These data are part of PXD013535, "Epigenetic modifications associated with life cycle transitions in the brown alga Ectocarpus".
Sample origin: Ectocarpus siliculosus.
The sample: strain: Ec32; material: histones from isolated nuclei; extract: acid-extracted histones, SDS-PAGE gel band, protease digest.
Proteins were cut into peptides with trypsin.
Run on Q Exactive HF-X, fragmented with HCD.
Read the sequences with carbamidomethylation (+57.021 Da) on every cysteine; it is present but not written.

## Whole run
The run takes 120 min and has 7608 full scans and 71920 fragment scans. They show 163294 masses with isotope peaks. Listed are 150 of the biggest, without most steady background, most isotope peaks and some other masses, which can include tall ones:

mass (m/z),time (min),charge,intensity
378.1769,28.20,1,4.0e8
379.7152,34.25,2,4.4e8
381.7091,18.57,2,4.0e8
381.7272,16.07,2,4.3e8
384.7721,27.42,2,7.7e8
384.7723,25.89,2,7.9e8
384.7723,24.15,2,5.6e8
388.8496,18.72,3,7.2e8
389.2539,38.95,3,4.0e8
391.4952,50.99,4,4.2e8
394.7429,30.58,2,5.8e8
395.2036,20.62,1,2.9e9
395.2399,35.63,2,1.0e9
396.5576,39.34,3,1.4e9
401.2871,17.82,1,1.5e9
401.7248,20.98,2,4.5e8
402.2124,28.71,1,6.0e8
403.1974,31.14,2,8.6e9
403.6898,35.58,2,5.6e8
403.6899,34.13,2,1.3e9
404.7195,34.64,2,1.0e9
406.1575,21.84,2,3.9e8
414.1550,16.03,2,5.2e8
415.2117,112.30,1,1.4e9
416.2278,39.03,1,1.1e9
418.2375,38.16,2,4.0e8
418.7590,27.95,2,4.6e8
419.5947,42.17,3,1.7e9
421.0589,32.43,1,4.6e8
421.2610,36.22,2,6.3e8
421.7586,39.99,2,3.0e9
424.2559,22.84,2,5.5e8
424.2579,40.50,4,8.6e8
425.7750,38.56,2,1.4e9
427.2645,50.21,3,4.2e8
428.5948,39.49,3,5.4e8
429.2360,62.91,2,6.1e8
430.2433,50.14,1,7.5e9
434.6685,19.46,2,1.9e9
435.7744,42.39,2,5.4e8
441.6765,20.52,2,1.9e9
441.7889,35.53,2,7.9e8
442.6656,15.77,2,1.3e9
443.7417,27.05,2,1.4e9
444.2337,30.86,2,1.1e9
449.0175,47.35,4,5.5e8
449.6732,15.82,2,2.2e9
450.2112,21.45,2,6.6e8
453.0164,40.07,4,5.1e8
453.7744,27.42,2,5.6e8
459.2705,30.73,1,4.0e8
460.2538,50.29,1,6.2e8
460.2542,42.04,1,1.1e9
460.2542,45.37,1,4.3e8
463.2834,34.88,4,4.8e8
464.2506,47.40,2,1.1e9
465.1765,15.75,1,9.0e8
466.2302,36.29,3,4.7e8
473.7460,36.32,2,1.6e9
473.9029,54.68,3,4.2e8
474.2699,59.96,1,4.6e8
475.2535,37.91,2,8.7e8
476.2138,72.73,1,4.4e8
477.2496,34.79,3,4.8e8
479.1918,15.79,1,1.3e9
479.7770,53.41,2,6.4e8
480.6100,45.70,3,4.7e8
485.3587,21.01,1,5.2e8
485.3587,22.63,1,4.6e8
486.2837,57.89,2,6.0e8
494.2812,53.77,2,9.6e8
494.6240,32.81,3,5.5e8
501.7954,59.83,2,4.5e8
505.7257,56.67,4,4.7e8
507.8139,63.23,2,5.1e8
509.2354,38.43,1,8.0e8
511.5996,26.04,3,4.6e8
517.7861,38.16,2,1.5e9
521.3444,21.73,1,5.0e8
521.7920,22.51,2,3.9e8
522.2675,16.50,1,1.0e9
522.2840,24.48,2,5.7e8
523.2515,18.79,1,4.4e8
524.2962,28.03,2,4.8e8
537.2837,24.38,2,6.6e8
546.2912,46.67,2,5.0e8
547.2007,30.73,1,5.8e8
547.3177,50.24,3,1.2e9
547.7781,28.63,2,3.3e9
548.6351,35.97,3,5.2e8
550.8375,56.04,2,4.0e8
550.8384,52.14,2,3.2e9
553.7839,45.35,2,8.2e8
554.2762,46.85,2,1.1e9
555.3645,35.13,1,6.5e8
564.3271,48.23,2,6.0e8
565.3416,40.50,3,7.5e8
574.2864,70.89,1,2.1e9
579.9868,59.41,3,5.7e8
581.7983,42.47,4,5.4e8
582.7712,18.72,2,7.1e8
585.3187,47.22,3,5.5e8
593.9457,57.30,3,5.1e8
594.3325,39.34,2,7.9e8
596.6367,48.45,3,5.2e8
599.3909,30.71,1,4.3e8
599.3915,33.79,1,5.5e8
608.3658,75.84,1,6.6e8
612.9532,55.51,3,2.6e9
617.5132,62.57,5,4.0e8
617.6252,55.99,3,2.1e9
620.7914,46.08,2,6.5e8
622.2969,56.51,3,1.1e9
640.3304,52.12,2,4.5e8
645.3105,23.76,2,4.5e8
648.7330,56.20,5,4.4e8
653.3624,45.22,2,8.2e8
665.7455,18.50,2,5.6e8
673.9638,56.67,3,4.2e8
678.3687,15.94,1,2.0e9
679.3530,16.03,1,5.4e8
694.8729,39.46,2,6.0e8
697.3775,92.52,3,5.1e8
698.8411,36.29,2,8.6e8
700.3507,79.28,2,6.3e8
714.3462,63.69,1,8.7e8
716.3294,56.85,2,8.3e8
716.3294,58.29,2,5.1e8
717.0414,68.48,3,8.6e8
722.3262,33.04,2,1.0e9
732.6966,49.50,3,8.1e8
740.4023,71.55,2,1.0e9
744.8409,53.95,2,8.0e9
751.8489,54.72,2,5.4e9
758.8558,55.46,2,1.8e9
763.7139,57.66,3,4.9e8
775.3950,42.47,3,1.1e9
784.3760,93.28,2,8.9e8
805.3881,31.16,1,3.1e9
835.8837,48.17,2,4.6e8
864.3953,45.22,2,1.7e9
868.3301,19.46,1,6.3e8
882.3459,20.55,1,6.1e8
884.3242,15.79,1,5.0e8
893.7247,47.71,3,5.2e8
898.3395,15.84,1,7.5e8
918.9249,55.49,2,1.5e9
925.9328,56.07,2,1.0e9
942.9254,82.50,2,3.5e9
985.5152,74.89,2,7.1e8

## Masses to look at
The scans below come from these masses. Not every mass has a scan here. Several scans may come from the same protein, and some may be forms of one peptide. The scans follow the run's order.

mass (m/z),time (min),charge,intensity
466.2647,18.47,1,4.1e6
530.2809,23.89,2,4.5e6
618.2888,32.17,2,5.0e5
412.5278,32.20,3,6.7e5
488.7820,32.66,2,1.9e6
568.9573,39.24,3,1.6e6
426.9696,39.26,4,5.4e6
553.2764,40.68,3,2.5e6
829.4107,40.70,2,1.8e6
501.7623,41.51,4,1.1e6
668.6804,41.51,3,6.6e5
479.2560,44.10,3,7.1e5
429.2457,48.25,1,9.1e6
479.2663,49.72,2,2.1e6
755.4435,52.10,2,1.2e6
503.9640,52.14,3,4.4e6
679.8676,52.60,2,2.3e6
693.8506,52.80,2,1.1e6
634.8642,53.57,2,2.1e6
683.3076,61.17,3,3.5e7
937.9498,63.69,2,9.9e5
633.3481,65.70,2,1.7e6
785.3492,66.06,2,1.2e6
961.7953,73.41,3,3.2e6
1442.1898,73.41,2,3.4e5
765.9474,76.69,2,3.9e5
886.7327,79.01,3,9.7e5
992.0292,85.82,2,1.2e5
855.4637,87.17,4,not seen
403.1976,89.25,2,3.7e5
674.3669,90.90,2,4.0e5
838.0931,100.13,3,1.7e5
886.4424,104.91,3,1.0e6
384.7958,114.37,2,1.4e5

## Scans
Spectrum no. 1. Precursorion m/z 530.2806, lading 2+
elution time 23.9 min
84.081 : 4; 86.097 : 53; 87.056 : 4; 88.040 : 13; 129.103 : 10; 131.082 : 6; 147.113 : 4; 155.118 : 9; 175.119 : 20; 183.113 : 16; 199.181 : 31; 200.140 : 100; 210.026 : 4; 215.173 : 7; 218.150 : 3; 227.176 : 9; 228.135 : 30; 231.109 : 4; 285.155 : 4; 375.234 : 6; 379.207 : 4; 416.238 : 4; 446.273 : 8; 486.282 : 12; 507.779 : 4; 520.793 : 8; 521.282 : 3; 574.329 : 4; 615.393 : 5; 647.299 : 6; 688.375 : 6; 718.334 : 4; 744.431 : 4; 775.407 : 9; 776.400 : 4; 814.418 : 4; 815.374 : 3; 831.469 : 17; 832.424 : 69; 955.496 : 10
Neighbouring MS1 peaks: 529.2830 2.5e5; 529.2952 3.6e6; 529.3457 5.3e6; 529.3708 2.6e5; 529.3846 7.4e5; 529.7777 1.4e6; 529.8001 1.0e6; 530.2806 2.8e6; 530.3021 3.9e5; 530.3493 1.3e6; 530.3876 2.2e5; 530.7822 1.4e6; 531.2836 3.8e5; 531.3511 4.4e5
Peak annotations:
175.119	y1
375.234	y3
446.273	y4
574.329	y5
688.375	y6
775.407	y7
832.424	y8
228.135	b2
285.155	b3
814.418	y8-H2O
87.056	a1
200.140	a2
86.097	Imm-L/I
Candidate: NLGSNQATVR (confidence 99%)

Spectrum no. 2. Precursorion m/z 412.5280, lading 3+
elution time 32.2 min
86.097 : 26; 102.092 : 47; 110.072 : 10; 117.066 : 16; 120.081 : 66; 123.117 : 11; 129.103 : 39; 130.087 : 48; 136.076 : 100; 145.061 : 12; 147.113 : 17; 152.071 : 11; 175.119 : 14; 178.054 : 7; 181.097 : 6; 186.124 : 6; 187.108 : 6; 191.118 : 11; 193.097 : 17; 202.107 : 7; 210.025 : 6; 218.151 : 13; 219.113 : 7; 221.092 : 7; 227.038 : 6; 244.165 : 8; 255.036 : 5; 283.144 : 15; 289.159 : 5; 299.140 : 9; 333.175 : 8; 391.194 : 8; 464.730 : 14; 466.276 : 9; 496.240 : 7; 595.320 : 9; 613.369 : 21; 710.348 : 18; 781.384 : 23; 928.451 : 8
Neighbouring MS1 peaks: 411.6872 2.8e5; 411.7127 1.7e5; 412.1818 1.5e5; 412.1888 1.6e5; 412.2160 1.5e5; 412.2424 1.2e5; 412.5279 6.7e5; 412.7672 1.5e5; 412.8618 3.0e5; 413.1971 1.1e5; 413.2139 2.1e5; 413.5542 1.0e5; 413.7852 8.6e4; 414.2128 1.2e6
Peak annotations:
147.113	y1
466.276	y3
595.320	y4
710.348	y5
781.384	y6
391.194	y6 2+
928.451	y7
464.730	y7 2+
145.061	b2
129.103	y1-H2O
130.087	y1-NH3
289.159	y4-H2O 2+
117.066	a2
191.118	internal FA-CO
193.097	internal GY-CO
219.113	internal FA
221.092	internal GY
120.081	Imm-F
136.076	Imm-Y
Candidate: SGYFADEYRK (confidence 99%)

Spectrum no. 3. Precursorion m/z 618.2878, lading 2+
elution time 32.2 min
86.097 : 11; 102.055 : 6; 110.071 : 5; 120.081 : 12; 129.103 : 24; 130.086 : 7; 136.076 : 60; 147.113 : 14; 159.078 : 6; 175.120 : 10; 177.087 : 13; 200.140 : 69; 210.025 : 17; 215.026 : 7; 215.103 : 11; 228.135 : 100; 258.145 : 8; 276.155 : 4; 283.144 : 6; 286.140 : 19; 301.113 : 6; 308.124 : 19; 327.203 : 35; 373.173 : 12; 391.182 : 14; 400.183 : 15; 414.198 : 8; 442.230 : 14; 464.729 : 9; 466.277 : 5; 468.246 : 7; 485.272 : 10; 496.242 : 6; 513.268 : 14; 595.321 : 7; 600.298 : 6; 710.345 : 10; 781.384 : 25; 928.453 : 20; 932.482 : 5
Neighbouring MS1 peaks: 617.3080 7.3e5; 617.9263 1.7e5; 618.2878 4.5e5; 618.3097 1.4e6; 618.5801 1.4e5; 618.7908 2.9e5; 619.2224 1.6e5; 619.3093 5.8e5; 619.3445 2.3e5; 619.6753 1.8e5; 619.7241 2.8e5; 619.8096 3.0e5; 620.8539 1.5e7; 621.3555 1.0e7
The same neutral mass as scan 2, at another charge and at about the same time. Recurring here: scan 2's y1, y3, y4, y5, y6, y7 and y7 2+.
Peak annotations:
147.113	y1
466.277	y3
595.321	y4
710.345	y5
781.384	y6
928.453	y7
464.729	y7 2+
308.124	b3
129.103	y1-H2O
130.086	y1-NH3
102.055	Imm-E
120.081	Imm-F
136.076	Imm-Y
Candidate: SGYFADEYRK (confidence 99%)

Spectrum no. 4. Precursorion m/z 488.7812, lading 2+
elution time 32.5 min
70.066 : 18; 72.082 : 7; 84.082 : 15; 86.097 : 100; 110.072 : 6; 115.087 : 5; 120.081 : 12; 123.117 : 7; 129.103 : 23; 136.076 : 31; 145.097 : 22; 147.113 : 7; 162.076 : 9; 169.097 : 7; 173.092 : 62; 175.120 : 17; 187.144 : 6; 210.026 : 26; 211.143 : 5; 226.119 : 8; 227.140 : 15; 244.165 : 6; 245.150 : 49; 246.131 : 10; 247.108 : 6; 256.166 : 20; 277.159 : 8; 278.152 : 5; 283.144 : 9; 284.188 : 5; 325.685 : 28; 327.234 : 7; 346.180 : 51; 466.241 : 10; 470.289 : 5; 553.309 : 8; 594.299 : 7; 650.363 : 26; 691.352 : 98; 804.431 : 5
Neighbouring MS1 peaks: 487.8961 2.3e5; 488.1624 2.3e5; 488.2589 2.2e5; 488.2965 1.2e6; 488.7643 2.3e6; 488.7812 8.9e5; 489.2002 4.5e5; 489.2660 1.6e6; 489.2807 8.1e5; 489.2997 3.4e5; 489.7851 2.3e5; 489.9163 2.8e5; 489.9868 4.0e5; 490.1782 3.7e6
Peak annotations:
175.120	y1
553.309	y5
277.159	y5 2+
650.363	y6
325.685	y6 2+
256.166	b3
115.087	a2
70.066	Imm-P
86.097	Imm-L/I
Candidate: AALAPPPPSR (confidence 90%)

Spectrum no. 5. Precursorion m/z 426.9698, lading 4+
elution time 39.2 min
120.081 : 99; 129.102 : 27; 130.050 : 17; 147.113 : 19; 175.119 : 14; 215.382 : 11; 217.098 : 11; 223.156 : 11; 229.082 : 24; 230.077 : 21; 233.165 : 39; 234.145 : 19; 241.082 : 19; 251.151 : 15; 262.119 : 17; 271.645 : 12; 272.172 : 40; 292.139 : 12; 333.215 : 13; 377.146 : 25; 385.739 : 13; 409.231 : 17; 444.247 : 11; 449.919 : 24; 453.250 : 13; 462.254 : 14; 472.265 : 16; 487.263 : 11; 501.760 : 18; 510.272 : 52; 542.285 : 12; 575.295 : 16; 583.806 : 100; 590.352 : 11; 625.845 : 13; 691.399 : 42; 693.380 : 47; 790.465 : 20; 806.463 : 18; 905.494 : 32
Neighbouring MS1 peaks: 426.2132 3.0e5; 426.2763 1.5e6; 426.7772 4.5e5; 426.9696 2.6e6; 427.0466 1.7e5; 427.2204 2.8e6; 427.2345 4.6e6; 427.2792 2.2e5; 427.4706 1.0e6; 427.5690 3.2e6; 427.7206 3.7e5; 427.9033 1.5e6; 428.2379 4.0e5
Peak annotations:
175.119	y1
272.172	y2
409.231	y3
693.380	y6
806.463	y7
472.265	y8 2+
625.845	y11 2+
449.919	y12 3+
229.082	b2
292.139	internal PGH
542.285	internal PGHIH
Candidate: [Acetyl]-GEEPGHIHIGNLHPR (confidence 99%)
Another precursor seems to contribute: IFNDVTKEVSK/3 at m/z 427.23, with y1 147.113, y2 234.145, y3 333.215, y4 462.254, y5 590.352, y6 691.399, y7 790.465, y8 905.494

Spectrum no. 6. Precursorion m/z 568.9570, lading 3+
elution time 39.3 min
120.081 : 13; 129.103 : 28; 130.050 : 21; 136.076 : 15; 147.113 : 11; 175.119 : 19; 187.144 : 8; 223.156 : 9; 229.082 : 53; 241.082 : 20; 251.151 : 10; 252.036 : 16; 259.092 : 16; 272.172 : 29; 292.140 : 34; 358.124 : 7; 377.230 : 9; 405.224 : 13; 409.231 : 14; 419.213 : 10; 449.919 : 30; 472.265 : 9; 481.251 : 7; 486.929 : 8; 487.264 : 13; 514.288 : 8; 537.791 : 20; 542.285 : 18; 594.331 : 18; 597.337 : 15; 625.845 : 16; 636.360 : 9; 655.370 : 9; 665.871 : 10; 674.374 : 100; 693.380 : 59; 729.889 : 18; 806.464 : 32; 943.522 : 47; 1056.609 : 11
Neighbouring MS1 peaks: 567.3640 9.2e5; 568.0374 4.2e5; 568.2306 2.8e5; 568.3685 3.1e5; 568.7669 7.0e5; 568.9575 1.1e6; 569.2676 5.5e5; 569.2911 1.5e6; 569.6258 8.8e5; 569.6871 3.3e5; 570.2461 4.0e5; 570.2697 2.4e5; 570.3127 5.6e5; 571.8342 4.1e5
The same neutral mass as scan 5, in a different charge state and at about the same time. The peaks in common include scan 5's y1, y2, y3, y6, y7, y8 2+, y11 2+ and y12 3+.
Peak annotations:
175.119	y1
272.172	y2
409.231	y3
636.360	y5
693.380	y6
806.464	y7
943.522	y8
472.265	y8 2+
1056.609	y9
597.337	y10 2+
625.845	y11 2+
674.374	y12 2+
449.919	y12 3+
229.082	b2
358.124	b3
729.889	y13-H2O 2+
223.156	internal HI-CO
241.082	internal EE-H2O
251.151	internal HI
259.092	internal EE
292.140	internal PGH
405.224	internal PGHI
542.285	internal PGHIH
655.370	internal PGHIHI
Candidate: [Acetyl]-GEEPGHIHIGNLHPR (confidence 99%)

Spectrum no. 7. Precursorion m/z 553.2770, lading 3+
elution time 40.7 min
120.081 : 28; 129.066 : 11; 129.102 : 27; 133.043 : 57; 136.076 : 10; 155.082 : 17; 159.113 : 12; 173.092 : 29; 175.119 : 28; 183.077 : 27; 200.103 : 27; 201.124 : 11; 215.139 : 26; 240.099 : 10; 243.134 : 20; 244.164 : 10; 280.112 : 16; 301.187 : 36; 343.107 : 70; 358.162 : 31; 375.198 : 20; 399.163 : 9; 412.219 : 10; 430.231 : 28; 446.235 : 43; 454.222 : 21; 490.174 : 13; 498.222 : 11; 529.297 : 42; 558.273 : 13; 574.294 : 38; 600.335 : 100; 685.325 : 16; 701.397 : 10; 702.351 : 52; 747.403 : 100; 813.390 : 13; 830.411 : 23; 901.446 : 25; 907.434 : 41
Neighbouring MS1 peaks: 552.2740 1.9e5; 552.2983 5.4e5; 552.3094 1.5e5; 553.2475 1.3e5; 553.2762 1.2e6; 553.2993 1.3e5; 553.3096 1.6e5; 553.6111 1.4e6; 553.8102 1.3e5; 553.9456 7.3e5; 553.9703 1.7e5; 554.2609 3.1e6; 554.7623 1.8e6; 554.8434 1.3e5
Peak annotations:
175.119	y1
375.198	y3
446.235	y4
574.294	y5
702.351	y6
830.411	y7
901.446	y8
243.134	b2
358.162	b3
558.273	b5
685.325	y6-NH3
813.390	y7-NH3
215.139	a2
Candidate: IEDLSAQAQQQAAER (confidence 99%)
Another precursor seems to contribute: EACFAVEGPK/2 at m/z 554.26, with y2 244.164, y3 301.187, y4 430.231, y5 529.297, y6 600.335, y7 747.403, y8 907.434

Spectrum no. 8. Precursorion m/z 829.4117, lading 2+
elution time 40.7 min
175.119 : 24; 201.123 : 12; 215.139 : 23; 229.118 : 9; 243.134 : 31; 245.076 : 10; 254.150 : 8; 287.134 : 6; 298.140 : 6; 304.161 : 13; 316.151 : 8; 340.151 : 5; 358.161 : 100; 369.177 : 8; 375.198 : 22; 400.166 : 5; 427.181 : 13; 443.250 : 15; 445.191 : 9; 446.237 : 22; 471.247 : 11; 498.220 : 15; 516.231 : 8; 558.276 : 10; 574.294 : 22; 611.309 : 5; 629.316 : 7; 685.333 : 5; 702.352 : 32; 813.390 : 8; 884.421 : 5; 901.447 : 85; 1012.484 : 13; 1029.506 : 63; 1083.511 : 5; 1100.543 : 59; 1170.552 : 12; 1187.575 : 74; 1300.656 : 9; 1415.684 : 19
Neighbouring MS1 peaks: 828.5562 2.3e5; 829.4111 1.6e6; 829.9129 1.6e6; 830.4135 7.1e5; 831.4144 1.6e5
The same neutral mass as scan 7, at another charge and at about the same time. Shared peaks include scan 7's b3, b5, y1, y3, y4, y5, y6 and y8.
Peak annotations:
175.119	y1
304.161	y2
375.198	y3
446.237	y4
574.294	y5
702.352	y6
901.447	y8
1029.506	y9
1100.543	y10
1187.575	y11
1300.656	y12
1415.684	y13
243.134	b2
358.161	b3
471.247	b4
558.276	b5
629.316	b6
287.134	y2-NH3
685.333	y6-NH3
813.390	y7-NH3
884.421	y8-NH3
1012.484	y9-NH3
1083.511	y10-NH3
1170.552	y11-NH3
340.151	b3-H2O
611.309	b6-H2O
215.139	a2
443.250	a4
201.123	internal LS
229.118	internal DL
245.076	internal ED
298.140	internal DLS-H2O
316.151	internal DLS
445.191	internal EDLS
Candidate: IEDLSAQAQQQAAER (confidence 99%)

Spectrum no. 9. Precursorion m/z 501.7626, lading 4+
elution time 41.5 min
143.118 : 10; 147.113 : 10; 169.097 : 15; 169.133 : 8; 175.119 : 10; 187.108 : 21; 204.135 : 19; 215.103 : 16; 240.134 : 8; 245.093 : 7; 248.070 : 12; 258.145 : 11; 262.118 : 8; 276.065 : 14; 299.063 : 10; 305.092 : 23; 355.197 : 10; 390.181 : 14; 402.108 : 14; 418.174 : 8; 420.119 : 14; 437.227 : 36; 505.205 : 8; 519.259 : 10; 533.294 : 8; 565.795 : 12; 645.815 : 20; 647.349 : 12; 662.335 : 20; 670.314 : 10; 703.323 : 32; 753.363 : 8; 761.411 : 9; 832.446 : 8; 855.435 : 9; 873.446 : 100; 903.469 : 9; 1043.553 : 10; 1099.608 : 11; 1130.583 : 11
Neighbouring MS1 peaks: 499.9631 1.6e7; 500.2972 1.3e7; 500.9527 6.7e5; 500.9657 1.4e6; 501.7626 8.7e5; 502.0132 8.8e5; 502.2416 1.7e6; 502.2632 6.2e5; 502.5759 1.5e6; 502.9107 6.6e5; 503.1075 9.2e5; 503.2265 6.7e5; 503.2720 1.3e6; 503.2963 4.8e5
Peak annotations:
147.113	y1
533.294	y4
662.335	y5
761.411	y6
832.446	y7
903.469	y8
1099.608	y10
262.118	b2
258.145	y2-H2O
245.093	b2-NH3
Candidate: FNEDGTLKPVAAVEEKEK (confidence 90%)
Another precursor seems to contribute: VDCSGIPEKWEGK/3 at m/z 502.24, with y2 204.135, b2 215.103, y4 519.259, y5 647.349, y7 873.446, y9 1043.553, y10 1130.583

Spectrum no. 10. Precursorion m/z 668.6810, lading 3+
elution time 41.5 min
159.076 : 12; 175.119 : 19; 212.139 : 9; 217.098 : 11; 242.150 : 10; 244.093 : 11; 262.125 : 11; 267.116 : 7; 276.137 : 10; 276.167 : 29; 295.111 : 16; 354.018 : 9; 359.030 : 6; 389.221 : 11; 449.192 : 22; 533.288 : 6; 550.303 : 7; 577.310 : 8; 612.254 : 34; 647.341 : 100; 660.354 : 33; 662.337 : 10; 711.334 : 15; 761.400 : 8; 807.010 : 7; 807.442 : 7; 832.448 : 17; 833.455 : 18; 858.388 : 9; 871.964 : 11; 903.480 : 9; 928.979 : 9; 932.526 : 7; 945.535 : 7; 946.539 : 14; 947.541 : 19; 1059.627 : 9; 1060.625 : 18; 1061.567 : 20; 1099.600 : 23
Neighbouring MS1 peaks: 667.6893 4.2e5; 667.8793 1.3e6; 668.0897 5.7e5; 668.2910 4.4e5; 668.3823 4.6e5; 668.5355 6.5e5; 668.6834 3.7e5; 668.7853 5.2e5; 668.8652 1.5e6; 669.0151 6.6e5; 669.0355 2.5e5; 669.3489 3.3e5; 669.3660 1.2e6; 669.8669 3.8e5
The same neutral mass as scan 9, at another charge and at about the same time. The peaks in common include scan 9's y4, y5, y6, y7, y8 and y10.
Peak annotations:
533.288	y4
662.337	y5
761.400	y6
832.448	y7
903.480	y8
1099.600	y10
550.303	y10 2+
807.442	y15 2+
871.964	y16 2+
928.979	y17 2+
833.455	y7 isotope
Candidate: FNEDGTLKPVAAVEEKEK (confidence 99%)

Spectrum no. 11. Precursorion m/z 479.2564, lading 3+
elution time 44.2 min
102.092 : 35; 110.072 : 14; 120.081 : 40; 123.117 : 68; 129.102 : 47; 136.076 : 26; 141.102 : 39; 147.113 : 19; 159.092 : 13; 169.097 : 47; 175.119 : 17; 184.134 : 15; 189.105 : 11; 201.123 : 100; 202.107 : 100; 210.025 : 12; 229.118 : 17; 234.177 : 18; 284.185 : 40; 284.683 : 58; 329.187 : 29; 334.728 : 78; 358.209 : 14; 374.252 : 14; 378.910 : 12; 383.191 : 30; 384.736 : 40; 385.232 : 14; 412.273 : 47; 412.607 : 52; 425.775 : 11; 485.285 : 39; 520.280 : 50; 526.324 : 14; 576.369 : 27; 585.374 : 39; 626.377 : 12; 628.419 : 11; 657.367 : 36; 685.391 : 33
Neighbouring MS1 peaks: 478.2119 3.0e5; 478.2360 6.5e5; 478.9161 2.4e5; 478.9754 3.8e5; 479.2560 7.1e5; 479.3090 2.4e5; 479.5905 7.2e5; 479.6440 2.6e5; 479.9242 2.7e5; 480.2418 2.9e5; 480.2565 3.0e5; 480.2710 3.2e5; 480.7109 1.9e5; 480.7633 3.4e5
Peak annotations:
147.113	y1
374.252	y3
657.367	y6
329.187	y6 2+
520.280	y10 2+
229.118	b2
129.102	y1-H2O
201.123	a2
Candidate: DIPAPAVDPADARK (confidence 90%)

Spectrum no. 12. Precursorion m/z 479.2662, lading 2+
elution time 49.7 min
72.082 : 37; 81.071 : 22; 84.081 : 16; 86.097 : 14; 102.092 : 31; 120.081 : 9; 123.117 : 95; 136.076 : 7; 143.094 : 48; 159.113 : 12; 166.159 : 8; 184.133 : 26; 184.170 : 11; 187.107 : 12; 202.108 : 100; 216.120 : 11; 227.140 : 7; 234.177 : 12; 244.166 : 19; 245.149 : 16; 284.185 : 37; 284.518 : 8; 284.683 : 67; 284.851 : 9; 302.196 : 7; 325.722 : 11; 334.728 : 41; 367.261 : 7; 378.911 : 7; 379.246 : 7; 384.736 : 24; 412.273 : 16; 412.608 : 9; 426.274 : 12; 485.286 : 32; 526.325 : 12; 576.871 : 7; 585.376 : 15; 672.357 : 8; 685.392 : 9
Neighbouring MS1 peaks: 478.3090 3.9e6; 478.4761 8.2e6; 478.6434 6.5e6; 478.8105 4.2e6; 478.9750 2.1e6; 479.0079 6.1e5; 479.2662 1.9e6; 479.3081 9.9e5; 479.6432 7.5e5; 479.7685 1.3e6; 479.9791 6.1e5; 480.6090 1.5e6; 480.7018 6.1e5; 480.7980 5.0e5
Peak annotations:
244.166	y2
672.357	y6
187.107	b2
227.140	y2-NH3
159.113	a2
72.082	Imm-V
84.081	Imm-K-NH3
86.097	Imm-L/I
Candidate: VSVADLEPK (confidence 90%)

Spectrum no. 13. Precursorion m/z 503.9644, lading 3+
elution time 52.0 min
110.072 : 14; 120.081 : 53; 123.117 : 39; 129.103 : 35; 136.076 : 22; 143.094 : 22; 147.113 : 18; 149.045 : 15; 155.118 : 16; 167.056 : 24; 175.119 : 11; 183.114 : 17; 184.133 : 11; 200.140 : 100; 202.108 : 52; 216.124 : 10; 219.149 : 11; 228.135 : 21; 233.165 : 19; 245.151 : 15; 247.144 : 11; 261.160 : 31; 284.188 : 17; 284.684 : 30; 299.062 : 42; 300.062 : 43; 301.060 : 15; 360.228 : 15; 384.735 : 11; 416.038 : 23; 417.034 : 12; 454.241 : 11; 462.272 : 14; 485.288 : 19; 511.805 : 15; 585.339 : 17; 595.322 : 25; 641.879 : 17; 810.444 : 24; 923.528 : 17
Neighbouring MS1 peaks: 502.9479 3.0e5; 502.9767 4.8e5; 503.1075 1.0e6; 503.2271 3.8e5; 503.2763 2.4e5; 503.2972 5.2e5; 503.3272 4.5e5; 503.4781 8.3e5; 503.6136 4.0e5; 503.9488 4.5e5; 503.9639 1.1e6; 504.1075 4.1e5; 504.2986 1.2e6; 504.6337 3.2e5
Peak annotations:
147.113	y1
595.322	y5
810.444	y7
923.528	y8
462.272	y8 2+
511.805	y9 2+
585.339	y10 2+
641.879	y11 2+
228.135	b2
129.103	y1-H2O
200.140	a2
360.228	internal LFV
110.072	Imm-H
120.081	Imm-F
Candidate: NILFVISKPDVHK (confidence 99%)

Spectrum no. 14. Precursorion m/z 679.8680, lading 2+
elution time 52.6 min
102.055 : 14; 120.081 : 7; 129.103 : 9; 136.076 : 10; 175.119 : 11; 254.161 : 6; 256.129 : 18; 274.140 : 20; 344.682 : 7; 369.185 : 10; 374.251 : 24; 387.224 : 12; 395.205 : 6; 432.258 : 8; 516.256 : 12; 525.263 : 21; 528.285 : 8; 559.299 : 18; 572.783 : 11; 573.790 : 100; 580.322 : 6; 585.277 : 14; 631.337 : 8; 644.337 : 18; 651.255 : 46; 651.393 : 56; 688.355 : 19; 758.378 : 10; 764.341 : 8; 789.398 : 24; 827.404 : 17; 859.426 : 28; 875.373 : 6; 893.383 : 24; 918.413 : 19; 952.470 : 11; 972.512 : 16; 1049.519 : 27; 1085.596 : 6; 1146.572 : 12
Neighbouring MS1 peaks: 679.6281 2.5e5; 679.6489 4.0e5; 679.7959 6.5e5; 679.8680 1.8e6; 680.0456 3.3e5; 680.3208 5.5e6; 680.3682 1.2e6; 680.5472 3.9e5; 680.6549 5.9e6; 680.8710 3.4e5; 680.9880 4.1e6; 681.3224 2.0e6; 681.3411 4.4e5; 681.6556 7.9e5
Peak annotations:
175.119	y1
432.258	y4
644.337	y6
758.378	y7
859.426	y8
972.512	y9
1085.596	y10
274.140	b3
387.224	b4
256.129	b3-H2O
Candidate: SSVLITNPDGSLR (confidence 99%)

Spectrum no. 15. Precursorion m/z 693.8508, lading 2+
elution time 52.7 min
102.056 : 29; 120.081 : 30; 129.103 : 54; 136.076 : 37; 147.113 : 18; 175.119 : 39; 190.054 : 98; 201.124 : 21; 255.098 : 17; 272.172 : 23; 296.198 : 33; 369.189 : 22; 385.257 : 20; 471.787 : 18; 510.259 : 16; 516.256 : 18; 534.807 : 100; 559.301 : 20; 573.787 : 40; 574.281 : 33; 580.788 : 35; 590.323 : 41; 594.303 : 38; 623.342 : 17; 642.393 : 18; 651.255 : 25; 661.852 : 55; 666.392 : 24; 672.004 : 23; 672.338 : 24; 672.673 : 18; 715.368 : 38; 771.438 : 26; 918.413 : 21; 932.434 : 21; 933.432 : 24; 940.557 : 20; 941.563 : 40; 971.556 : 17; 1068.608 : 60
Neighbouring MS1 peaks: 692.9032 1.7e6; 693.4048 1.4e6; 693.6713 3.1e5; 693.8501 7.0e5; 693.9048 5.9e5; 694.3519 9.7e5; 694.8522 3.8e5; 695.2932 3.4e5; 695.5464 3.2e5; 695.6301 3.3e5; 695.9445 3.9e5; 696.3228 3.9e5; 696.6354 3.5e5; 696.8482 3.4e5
Peak annotations:
175.119	y1
272.172	y2
385.257	y3
642.393	y5
771.438	y6
971.556	y8
1068.608	y9
534.807	y9 2+
190.054	b1
590.323	y10-H2O 2+
255.098	b2-CH4SO
661.852	prec-CH4SO 2+
102.056	Imm-E
Candidate: [Acetyl]-M[Oxidation]EPSIEKELPR (confidence 99%)

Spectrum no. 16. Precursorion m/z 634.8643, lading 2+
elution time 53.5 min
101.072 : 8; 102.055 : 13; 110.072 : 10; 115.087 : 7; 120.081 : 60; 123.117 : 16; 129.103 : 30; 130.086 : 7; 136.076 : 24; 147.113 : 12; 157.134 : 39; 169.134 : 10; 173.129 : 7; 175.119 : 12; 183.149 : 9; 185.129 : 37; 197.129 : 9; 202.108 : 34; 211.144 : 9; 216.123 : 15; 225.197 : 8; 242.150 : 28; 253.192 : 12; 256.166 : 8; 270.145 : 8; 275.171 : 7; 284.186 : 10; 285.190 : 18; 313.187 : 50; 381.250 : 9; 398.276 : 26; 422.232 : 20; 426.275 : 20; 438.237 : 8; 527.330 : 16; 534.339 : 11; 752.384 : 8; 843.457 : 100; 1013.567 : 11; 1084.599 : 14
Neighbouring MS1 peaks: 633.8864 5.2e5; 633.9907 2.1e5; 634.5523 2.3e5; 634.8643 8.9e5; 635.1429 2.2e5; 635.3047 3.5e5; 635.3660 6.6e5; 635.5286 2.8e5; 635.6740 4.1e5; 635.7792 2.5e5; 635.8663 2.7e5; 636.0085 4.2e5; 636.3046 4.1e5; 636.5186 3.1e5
Peak annotations:
147.113	y1
275.171	y2
843.457	y7
422.232	y7 2+
1013.567	y9
1084.599	y10
185.129	b2
256.166	b3
313.187	b4
426.275	b5
129.103	y1-H2O
130.086	y1-NH3
157.134	a2
285.190	a4
398.276	a5
183.149	internal LP-CO
211.144	internal LP
242.150	internal LAG
381.250	internal GLPL
101.072	Imm-Q
102.055	Imm-E
Candidate: ALAGLPLTEQQK (confidence 99%)

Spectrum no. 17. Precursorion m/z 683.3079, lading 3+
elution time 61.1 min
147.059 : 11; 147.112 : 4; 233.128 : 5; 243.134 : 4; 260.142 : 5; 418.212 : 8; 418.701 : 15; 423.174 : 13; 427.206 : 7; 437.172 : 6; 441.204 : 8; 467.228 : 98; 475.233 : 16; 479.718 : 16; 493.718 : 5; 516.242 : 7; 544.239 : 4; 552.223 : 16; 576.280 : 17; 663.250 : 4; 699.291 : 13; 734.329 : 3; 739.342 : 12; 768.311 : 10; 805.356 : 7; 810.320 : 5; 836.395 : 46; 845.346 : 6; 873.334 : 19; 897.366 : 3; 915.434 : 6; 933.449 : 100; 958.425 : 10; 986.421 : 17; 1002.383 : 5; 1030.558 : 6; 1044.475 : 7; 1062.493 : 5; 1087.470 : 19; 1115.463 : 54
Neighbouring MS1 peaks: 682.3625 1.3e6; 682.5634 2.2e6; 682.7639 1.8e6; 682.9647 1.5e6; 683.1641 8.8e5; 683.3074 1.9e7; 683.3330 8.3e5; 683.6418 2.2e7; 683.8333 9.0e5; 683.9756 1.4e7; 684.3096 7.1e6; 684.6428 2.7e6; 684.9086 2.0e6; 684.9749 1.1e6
Peak annotations: none made
Candidate: no reliable match

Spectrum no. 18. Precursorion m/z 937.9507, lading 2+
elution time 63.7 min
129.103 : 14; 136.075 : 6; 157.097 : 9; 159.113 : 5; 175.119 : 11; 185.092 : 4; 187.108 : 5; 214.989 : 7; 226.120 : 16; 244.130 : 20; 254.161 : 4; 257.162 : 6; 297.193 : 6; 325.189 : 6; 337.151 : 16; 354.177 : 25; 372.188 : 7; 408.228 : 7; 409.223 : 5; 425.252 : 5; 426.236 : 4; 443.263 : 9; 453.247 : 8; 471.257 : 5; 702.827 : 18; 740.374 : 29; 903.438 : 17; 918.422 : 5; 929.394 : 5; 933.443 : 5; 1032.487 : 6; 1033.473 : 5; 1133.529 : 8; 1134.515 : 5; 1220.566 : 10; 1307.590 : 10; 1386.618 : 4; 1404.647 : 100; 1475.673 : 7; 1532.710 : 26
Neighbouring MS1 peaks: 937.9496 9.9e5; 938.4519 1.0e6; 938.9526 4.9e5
Peak annotations:
175.119	y1
409.223	y3
740.374	y6
903.438	y7
1032.487	y8
1133.529	y9
1220.566	y10
1307.590	y11
1404.647	y12
702.827	y12 2+
1475.673	y13
1532.710	y14
157.097	b2
244.130	b3
471.257	b6
226.120	b3-H2O
325.189	b4-H2O
453.247	b6-H2O
129.103	a2
443.263	a6
159.113	internal VS-CO
185.092	internal PS
187.108	internal VS
136.075	Imm-Y
Candidate: GVSVGAPSSTEYPFSYAR (confidence 99%)

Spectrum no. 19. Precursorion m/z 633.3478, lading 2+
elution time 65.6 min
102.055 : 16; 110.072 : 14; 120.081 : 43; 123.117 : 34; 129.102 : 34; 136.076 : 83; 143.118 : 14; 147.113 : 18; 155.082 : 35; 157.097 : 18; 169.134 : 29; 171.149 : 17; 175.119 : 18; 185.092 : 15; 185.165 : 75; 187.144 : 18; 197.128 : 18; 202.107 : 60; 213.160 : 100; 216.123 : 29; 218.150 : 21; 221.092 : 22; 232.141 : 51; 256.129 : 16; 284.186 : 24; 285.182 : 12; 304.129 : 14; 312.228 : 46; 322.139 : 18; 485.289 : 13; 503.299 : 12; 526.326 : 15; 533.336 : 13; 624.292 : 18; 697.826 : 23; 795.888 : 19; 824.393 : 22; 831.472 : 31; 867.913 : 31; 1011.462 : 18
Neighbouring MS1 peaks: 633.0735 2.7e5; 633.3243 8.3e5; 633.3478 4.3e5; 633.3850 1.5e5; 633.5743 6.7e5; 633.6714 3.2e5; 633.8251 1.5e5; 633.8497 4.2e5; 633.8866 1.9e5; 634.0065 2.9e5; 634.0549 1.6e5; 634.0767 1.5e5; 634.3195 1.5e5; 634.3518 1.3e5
Peak annotations:
147.113	y1
218.150	y2
503.299	y4
831.472	y7
221.092	b2
322.139	b3
129.102	y1-H2O
485.289	y4-H2O
304.129	b3-H2O
136.076	Imm-Y
Candidate: YGTITNLWVAK (confidence 99%)

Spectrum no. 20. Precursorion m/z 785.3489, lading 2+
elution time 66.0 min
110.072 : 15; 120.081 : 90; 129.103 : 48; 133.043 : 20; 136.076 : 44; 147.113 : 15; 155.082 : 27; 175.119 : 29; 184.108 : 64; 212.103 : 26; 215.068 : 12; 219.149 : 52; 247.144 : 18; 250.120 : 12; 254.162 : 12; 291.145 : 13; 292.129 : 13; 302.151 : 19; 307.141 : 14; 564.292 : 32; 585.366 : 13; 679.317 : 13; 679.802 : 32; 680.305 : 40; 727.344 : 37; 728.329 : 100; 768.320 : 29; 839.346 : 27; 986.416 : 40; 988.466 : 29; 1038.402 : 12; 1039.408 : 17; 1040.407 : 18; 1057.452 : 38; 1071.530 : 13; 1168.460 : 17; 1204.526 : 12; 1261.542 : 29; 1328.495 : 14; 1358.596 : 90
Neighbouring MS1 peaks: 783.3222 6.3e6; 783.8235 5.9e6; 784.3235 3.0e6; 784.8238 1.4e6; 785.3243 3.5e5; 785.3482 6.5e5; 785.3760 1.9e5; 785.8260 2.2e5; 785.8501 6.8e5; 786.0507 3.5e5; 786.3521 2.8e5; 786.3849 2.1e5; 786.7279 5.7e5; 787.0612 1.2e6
Peak annotations:
175.119	y1
564.292	y4
679.317	y5
839.346	y6
986.416	y7
1057.452	y8
1204.526	y9
1261.542	y10
1358.596	y11
679.802	y11 2+
728.329	y12 2+
212.103	b2
291.145	b3-H2O
292.129	b3-NH3
184.108	a2
155.082	internal PG
302.151	internal PGF
120.081	Imm-F
133.043	Imm-C(cam)
680.305	y11 2+ isotope
Candidate: NPPGFAFCDFQNR (confidence 99%)

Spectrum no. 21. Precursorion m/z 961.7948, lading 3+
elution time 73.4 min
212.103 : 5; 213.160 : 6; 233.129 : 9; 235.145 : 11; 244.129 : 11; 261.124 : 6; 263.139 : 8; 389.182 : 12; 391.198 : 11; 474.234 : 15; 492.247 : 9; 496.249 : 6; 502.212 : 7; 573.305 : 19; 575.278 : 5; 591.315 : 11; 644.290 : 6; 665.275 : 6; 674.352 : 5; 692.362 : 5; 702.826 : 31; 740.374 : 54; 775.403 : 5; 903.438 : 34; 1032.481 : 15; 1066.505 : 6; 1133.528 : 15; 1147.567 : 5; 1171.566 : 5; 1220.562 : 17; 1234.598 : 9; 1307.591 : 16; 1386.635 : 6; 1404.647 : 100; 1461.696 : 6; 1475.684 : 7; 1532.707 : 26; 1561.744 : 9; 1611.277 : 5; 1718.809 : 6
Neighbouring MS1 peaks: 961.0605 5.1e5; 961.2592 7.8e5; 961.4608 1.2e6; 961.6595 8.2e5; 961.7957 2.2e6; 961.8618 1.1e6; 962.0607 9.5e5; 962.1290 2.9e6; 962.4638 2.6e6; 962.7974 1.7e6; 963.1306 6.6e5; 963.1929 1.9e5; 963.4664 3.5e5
Relative to scan 18, the neutral mass is about 1008.48 Da heavier. Recurring here: scan 18's y8, y9, y10, y11, y12, y12 2+, y13 and y14.
Peak annotations:
496.249	y4
740.374	y6
903.438	y7
1032.481	y8
1133.528	y9
1220.562	y10
1307.591	y11
1404.647	y12
702.826	y12 2+
1475.684	y13
1532.707	y14
1718.809	y16
263.139	b2
391.198	b3
492.247	b4
591.315	b5
692.362	b6
1066.505	b10
1386.635	y12-H2O
474.234	b4-H2O
573.305	b5-H2O
674.352	b6-H2O
775.403	b7-H2O
1147.567	b11-H2O
1234.598	b12-H2O
235.145	a2
233.129	internal YP-CO
244.129	internal GVS
261.124	internal YP
502.212	internal PSSTE
665.275	internal PSSTEY
Candidate: YVQTVTTTDGVSVGAPSSTEYPFSYAR (confidence 99%)

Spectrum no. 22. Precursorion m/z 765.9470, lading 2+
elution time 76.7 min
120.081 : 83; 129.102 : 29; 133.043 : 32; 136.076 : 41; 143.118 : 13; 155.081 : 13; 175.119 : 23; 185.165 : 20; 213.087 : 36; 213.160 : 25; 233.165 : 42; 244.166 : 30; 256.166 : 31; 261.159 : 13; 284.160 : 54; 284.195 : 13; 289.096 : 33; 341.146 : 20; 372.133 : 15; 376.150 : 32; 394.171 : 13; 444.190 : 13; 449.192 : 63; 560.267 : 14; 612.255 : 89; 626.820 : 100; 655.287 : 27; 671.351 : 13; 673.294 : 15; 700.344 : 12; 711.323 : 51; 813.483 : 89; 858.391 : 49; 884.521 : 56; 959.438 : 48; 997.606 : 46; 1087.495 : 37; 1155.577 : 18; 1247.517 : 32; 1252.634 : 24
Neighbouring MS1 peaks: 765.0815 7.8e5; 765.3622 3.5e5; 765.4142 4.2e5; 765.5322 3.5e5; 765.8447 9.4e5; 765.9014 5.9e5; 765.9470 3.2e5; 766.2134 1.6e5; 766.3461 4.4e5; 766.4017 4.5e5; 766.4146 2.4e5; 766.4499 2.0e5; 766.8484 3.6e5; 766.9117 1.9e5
Peak annotations:
997.606	y10
213.160	b2
284.195	b3
129.102	y1-H2O
185.165	a2
136.076	Imm-Y
Candidate: VLAYSPLAQGLLTGK (confidence 60%); something else (confidence 40%)

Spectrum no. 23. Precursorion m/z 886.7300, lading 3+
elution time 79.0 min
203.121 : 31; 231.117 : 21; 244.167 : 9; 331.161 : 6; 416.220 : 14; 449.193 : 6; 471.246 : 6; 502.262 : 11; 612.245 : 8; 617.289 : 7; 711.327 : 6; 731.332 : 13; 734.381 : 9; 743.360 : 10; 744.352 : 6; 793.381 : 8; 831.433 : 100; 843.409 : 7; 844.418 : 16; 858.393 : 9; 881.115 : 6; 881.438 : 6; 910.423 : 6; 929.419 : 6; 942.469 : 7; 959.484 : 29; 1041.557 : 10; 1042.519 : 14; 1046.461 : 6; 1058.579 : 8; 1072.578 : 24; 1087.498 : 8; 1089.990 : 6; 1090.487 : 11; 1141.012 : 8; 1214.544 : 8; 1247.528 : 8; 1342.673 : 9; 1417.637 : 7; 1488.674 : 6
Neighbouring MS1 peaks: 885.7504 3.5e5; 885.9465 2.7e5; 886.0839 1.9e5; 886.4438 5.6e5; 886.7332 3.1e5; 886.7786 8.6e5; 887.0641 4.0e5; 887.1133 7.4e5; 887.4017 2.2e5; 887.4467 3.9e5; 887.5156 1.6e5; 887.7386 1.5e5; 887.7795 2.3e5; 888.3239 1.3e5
Peak annotations: none made
Candidate: unassigned

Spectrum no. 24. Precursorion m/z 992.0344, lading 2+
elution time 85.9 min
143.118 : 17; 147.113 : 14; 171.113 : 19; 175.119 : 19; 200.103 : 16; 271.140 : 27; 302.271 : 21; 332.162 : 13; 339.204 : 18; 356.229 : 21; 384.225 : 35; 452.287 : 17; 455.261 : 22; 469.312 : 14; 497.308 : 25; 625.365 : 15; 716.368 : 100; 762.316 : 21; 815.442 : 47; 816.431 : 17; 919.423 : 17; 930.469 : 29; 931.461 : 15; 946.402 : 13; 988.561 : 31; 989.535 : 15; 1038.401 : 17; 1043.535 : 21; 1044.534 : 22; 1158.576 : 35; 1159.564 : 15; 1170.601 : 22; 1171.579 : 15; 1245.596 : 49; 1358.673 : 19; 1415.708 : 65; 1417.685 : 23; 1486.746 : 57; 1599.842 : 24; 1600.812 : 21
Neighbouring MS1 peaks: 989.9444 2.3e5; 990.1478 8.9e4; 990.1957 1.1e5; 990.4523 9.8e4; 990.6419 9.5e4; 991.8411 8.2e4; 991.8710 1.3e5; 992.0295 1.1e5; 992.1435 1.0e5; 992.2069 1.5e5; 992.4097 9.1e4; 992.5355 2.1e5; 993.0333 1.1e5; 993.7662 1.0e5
Peak annotations:
175.119	y1
716.368	y7
815.442	y8
930.469	y9
1043.535	y10
1158.576	y11
1245.596	y12
1358.673	y13
1415.708	y14
1486.746	y15
1599.842	y16
200.103	b3
271.140	b4
384.225	b5
497.308	b6
625.365	b8
356.229	a5
469.312	a6
143.118	internal GL-CO
171.113	internal GL
1044.534	y10 isotope
Candidate: GAAALLAGLSDLDVPANATSR (confidence 90%)

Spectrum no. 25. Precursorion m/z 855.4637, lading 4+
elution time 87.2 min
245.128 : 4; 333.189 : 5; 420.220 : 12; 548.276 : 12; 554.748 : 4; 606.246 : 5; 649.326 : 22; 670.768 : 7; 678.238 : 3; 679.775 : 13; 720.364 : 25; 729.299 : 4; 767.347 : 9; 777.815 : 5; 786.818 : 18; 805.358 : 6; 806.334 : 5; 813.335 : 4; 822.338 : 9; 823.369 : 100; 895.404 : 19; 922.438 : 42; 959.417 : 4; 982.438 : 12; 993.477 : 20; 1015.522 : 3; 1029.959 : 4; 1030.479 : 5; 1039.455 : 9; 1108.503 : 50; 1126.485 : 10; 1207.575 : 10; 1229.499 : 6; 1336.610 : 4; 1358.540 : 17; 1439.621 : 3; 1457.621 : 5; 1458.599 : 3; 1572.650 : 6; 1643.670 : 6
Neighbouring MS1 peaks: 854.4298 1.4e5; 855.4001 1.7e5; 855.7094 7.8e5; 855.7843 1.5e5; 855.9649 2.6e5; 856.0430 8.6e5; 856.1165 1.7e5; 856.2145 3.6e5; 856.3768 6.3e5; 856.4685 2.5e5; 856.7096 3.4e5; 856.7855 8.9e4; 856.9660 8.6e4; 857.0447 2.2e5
Peak annotations: none made
Candidate: no peptide assigned

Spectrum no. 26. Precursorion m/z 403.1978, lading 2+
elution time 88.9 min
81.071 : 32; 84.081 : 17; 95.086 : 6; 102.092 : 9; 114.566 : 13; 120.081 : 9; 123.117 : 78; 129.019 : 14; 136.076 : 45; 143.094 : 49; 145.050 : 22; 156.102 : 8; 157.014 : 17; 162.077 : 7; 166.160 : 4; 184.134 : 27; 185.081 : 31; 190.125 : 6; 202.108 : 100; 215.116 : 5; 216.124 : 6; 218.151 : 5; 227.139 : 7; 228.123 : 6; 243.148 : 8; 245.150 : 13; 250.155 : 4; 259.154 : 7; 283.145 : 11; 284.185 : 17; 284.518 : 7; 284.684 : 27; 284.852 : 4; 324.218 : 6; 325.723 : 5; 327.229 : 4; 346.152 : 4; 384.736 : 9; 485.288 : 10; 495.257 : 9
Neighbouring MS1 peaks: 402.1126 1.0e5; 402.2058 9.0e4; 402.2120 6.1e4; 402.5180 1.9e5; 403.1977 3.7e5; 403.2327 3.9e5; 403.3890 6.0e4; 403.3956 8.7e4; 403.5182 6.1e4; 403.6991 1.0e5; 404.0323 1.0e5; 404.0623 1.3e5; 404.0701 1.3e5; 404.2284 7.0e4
Peak annotations: none made
Candidate: unidentified

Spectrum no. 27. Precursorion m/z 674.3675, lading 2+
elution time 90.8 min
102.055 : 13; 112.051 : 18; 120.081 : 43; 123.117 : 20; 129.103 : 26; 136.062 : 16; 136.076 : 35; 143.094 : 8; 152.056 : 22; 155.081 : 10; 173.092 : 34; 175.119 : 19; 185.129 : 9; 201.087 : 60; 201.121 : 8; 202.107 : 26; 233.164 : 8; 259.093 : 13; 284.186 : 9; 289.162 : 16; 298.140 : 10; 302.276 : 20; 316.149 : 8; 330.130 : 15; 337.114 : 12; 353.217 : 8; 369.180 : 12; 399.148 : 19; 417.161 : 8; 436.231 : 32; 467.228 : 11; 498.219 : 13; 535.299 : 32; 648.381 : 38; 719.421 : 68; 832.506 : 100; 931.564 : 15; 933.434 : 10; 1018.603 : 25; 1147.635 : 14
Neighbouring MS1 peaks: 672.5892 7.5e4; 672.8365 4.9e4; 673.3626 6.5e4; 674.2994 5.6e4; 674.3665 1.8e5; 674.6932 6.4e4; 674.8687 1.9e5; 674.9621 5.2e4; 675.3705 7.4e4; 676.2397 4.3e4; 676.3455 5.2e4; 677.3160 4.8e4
Peak annotations:
175.119	y1
289.162	y3
436.231	y4
535.299	y5
648.381	y6
719.421	y7
832.506	y8
931.564	y9
1018.603	y10
201.087	b2
330.130	b3
417.161	b4
399.148	b4-H2O
498.219	b5-H2O
173.092	a2
185.129	internal LA
259.093	internal EE
298.140	internal ESV-H2O
316.149	internal ESV
102.055	Imm-E
120.081	Imm-F
Candidate: AEESVLALVFGGR (confidence 99%)

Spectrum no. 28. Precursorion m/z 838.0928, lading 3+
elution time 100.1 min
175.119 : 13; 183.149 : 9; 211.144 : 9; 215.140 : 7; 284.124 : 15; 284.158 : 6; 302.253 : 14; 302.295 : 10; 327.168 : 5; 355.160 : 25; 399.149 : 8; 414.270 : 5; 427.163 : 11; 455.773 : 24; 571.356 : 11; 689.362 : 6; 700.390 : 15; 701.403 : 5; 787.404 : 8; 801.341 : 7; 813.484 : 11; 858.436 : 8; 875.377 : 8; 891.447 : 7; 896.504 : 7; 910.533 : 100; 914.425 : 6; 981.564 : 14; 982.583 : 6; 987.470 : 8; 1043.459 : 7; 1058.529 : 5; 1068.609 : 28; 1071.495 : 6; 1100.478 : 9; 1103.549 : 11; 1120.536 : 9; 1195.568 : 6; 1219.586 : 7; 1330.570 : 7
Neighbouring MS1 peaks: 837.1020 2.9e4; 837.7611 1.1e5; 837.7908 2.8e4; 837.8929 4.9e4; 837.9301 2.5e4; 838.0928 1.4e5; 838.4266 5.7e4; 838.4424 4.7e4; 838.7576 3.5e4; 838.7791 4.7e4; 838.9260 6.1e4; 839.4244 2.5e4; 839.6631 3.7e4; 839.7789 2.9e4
Peak annotations:
175.119	y1
571.356	y5
700.390	y6
813.484	y7
910.533	y8
455.773	y8 2+
981.564	y9
1068.609	y10
284.124	b3
355.160	b4
1100.478	b11
1330.570	b13
327.168	a4
183.149	internal PL-CO
211.144	internal PL
215.140	internal TL
399.149	internal PADD
Candidate: ADPAPADDSFIETLSAPLESPLVR with an M+1 precursor (confidence 90%)

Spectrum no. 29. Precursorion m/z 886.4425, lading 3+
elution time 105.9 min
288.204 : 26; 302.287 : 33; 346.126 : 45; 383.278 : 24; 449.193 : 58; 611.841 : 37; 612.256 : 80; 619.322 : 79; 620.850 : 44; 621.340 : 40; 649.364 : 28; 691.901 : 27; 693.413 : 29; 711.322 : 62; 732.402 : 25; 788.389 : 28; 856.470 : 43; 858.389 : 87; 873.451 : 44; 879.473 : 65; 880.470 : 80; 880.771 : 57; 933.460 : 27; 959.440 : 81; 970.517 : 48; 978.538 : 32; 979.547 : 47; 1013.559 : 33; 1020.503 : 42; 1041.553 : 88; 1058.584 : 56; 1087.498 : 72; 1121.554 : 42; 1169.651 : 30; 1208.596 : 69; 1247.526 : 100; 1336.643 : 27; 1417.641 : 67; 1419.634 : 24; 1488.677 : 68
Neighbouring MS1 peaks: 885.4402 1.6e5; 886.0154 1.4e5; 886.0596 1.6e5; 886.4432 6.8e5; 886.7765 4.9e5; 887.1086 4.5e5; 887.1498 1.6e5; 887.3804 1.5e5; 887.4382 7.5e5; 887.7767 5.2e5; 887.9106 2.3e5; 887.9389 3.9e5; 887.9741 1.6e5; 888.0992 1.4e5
Peak annotations: none made
Candidate: unidentified

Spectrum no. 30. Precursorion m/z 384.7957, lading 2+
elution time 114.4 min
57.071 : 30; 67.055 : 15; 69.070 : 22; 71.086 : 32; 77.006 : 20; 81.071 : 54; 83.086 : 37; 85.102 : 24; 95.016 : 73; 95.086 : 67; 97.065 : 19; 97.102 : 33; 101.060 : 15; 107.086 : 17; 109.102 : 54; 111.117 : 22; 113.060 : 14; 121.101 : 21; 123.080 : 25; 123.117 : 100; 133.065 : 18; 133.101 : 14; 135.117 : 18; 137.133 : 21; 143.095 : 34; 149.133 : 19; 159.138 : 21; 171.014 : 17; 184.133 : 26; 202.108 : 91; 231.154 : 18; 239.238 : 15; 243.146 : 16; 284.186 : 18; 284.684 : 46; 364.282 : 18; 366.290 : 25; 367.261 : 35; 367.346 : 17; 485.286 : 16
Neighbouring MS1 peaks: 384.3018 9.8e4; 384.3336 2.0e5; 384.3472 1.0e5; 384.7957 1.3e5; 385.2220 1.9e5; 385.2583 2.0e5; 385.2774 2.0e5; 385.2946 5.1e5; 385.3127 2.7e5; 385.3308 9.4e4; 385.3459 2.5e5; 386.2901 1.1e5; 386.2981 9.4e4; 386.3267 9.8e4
Peak annotations: none made
Candidate: no peptide assigned

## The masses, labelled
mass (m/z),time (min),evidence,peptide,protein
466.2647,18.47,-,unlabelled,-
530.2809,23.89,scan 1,NLGSNQATVR,Uncharacterized protein (D7FWX7)
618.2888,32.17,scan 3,SGYFADEYRK,Uncharacterized protein (D7FN77)
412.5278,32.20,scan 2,SGYFADEYRK,Uncharacterized protein (D7FN77)
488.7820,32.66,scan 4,AALAPPPPSR,Potassium channel tetramerisation-type BTB domain-containing protein (D8LMI2)
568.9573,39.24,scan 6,[Acetyl]-GEEPGHIHIGNLHPR,RNA-binding protein 1 (D7FK48)
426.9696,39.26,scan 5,[Acetyl]-GEEPGHIHIGNLHPR,RNA-binding protein 1 (D7FK48)
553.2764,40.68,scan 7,IEDLSAQAQQQAAER,NAC-A/B domain-containing protein (D7FUX7)
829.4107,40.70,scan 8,IEDLSAQAQQQAAER,NAC-A/B domain-containing protein (D7FUX7)
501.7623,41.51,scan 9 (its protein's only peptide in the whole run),FNEDGTLKPVAAVEEKEK,Phosphate transporter (D7G0K9) (rests on one peptide)
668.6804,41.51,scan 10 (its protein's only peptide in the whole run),FNEDGTLKPVAAVEEKEK,Phosphate transporter (D7G0K9) (rests on one peptide)
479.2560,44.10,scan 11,DIPAPAVDPADARK,Potassium channel tetramerisation-type BTB domain-containing protein (D8LMI2)
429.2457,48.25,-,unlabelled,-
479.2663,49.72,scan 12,VSVADLEPK,RNA-binding protein 1 (D7FK48)
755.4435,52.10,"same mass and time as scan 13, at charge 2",NILFVISKPDVHK,NAC-A/B domain-containing protein (D7FUX7)
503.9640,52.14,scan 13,NILFVISKPDVHK,NAC-A/B domain-containing protein (D7FUX7)
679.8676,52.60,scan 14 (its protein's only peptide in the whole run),SSVLITNPDGSLR,Cation-transporting P-type ATPase N-terminal domain-containing protein (D7G3Y5) (rests on one peptide)
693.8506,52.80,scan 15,[Acetyl]-M[Oxidation]EPSIEKELPR,Uncharacterized protein (D7FN77)
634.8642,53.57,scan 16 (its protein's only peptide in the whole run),ALAGLPLTEQQK,Uncharacterized protein (D7FU85) (rests on one peptide)
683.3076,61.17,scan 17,unlabelled,-
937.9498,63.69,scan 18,GVSVGAPSSTEYPFSYAR,Uncharacterized protein (D7FWX7)
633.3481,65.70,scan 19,YGTITNLWVAK,RNA-binding protein 1 (D7FK48)
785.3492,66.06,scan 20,NPPGFAFCDFQNR,RNA-binding protein 1 (D7FK48)
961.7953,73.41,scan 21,YVQTVTTTDGVSVGAPSSTEYPFSYAR,Uncharacterized protein (D7FWX7)
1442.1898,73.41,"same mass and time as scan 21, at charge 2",YVQTVTTTDGVSVGAPSSTEYPFSYAR,Uncharacterized protein (D7FWX7)
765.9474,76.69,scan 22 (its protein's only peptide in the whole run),VLAYSPLAQGLLTGK (uncertain),"Aldo/keto reductase family protein (D8LGX8), if the peptide is right (rests on one peptide)"
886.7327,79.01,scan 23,unlabelled,-
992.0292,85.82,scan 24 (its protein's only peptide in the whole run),GAAALLAGLSDLDVPANATSR,RNA helicase (D8LHZ7) (rests on one peptide)
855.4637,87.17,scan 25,unlabelled,-
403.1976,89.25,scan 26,unlabelled,-
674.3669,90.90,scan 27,AEESVLALVFGGR,Potassium channel tetramerisation-type BTB domain-containing protein (D8LMI2)
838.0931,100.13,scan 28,ADPAPADDSFIETLSAPLESPLVR with an M+1 precursor,Uncharacterized protein (D7FN77)
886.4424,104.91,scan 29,unlabelled,-
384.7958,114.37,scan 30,unlabelled,-

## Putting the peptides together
- Scans 1, 18 and 21: 3 peptides of Uncharacterized protein (Esi_0317_0029, D7FWX7). These scans cover residues 208-244 of its 308 residues.
- Scans 2, 3, 15 and 28: 3 peptides of Uncharacterized protein (Esi_0177_0008, D7FN77). These scans cover residues 1-11, 25-34 and 337-360 of its 655 residues.
- Scans 4, 11 and 27: 3 peptides of Potassium channel tetramerisation-type BTB domain-containing protein (Esi_0004_0222, D8LMI2). These scans cover residues 117-129, 201-210 and 215-228 of its 705 residues.
- Scans 5, 6, 12, 19 and 20: 4 peptides of RNA-binding protein 1 (Esi_0140_0052, D7FK48). These scans cover residues 2-25 and 29-52 of its 402 residues.
- Scans 7, 8 and 13: 2 peptides of NAC-A/B domain-containing protein (Esi_0282_0008, D7FUX7). These scans cover residues 78-90 and 105-119 of its 193 residues.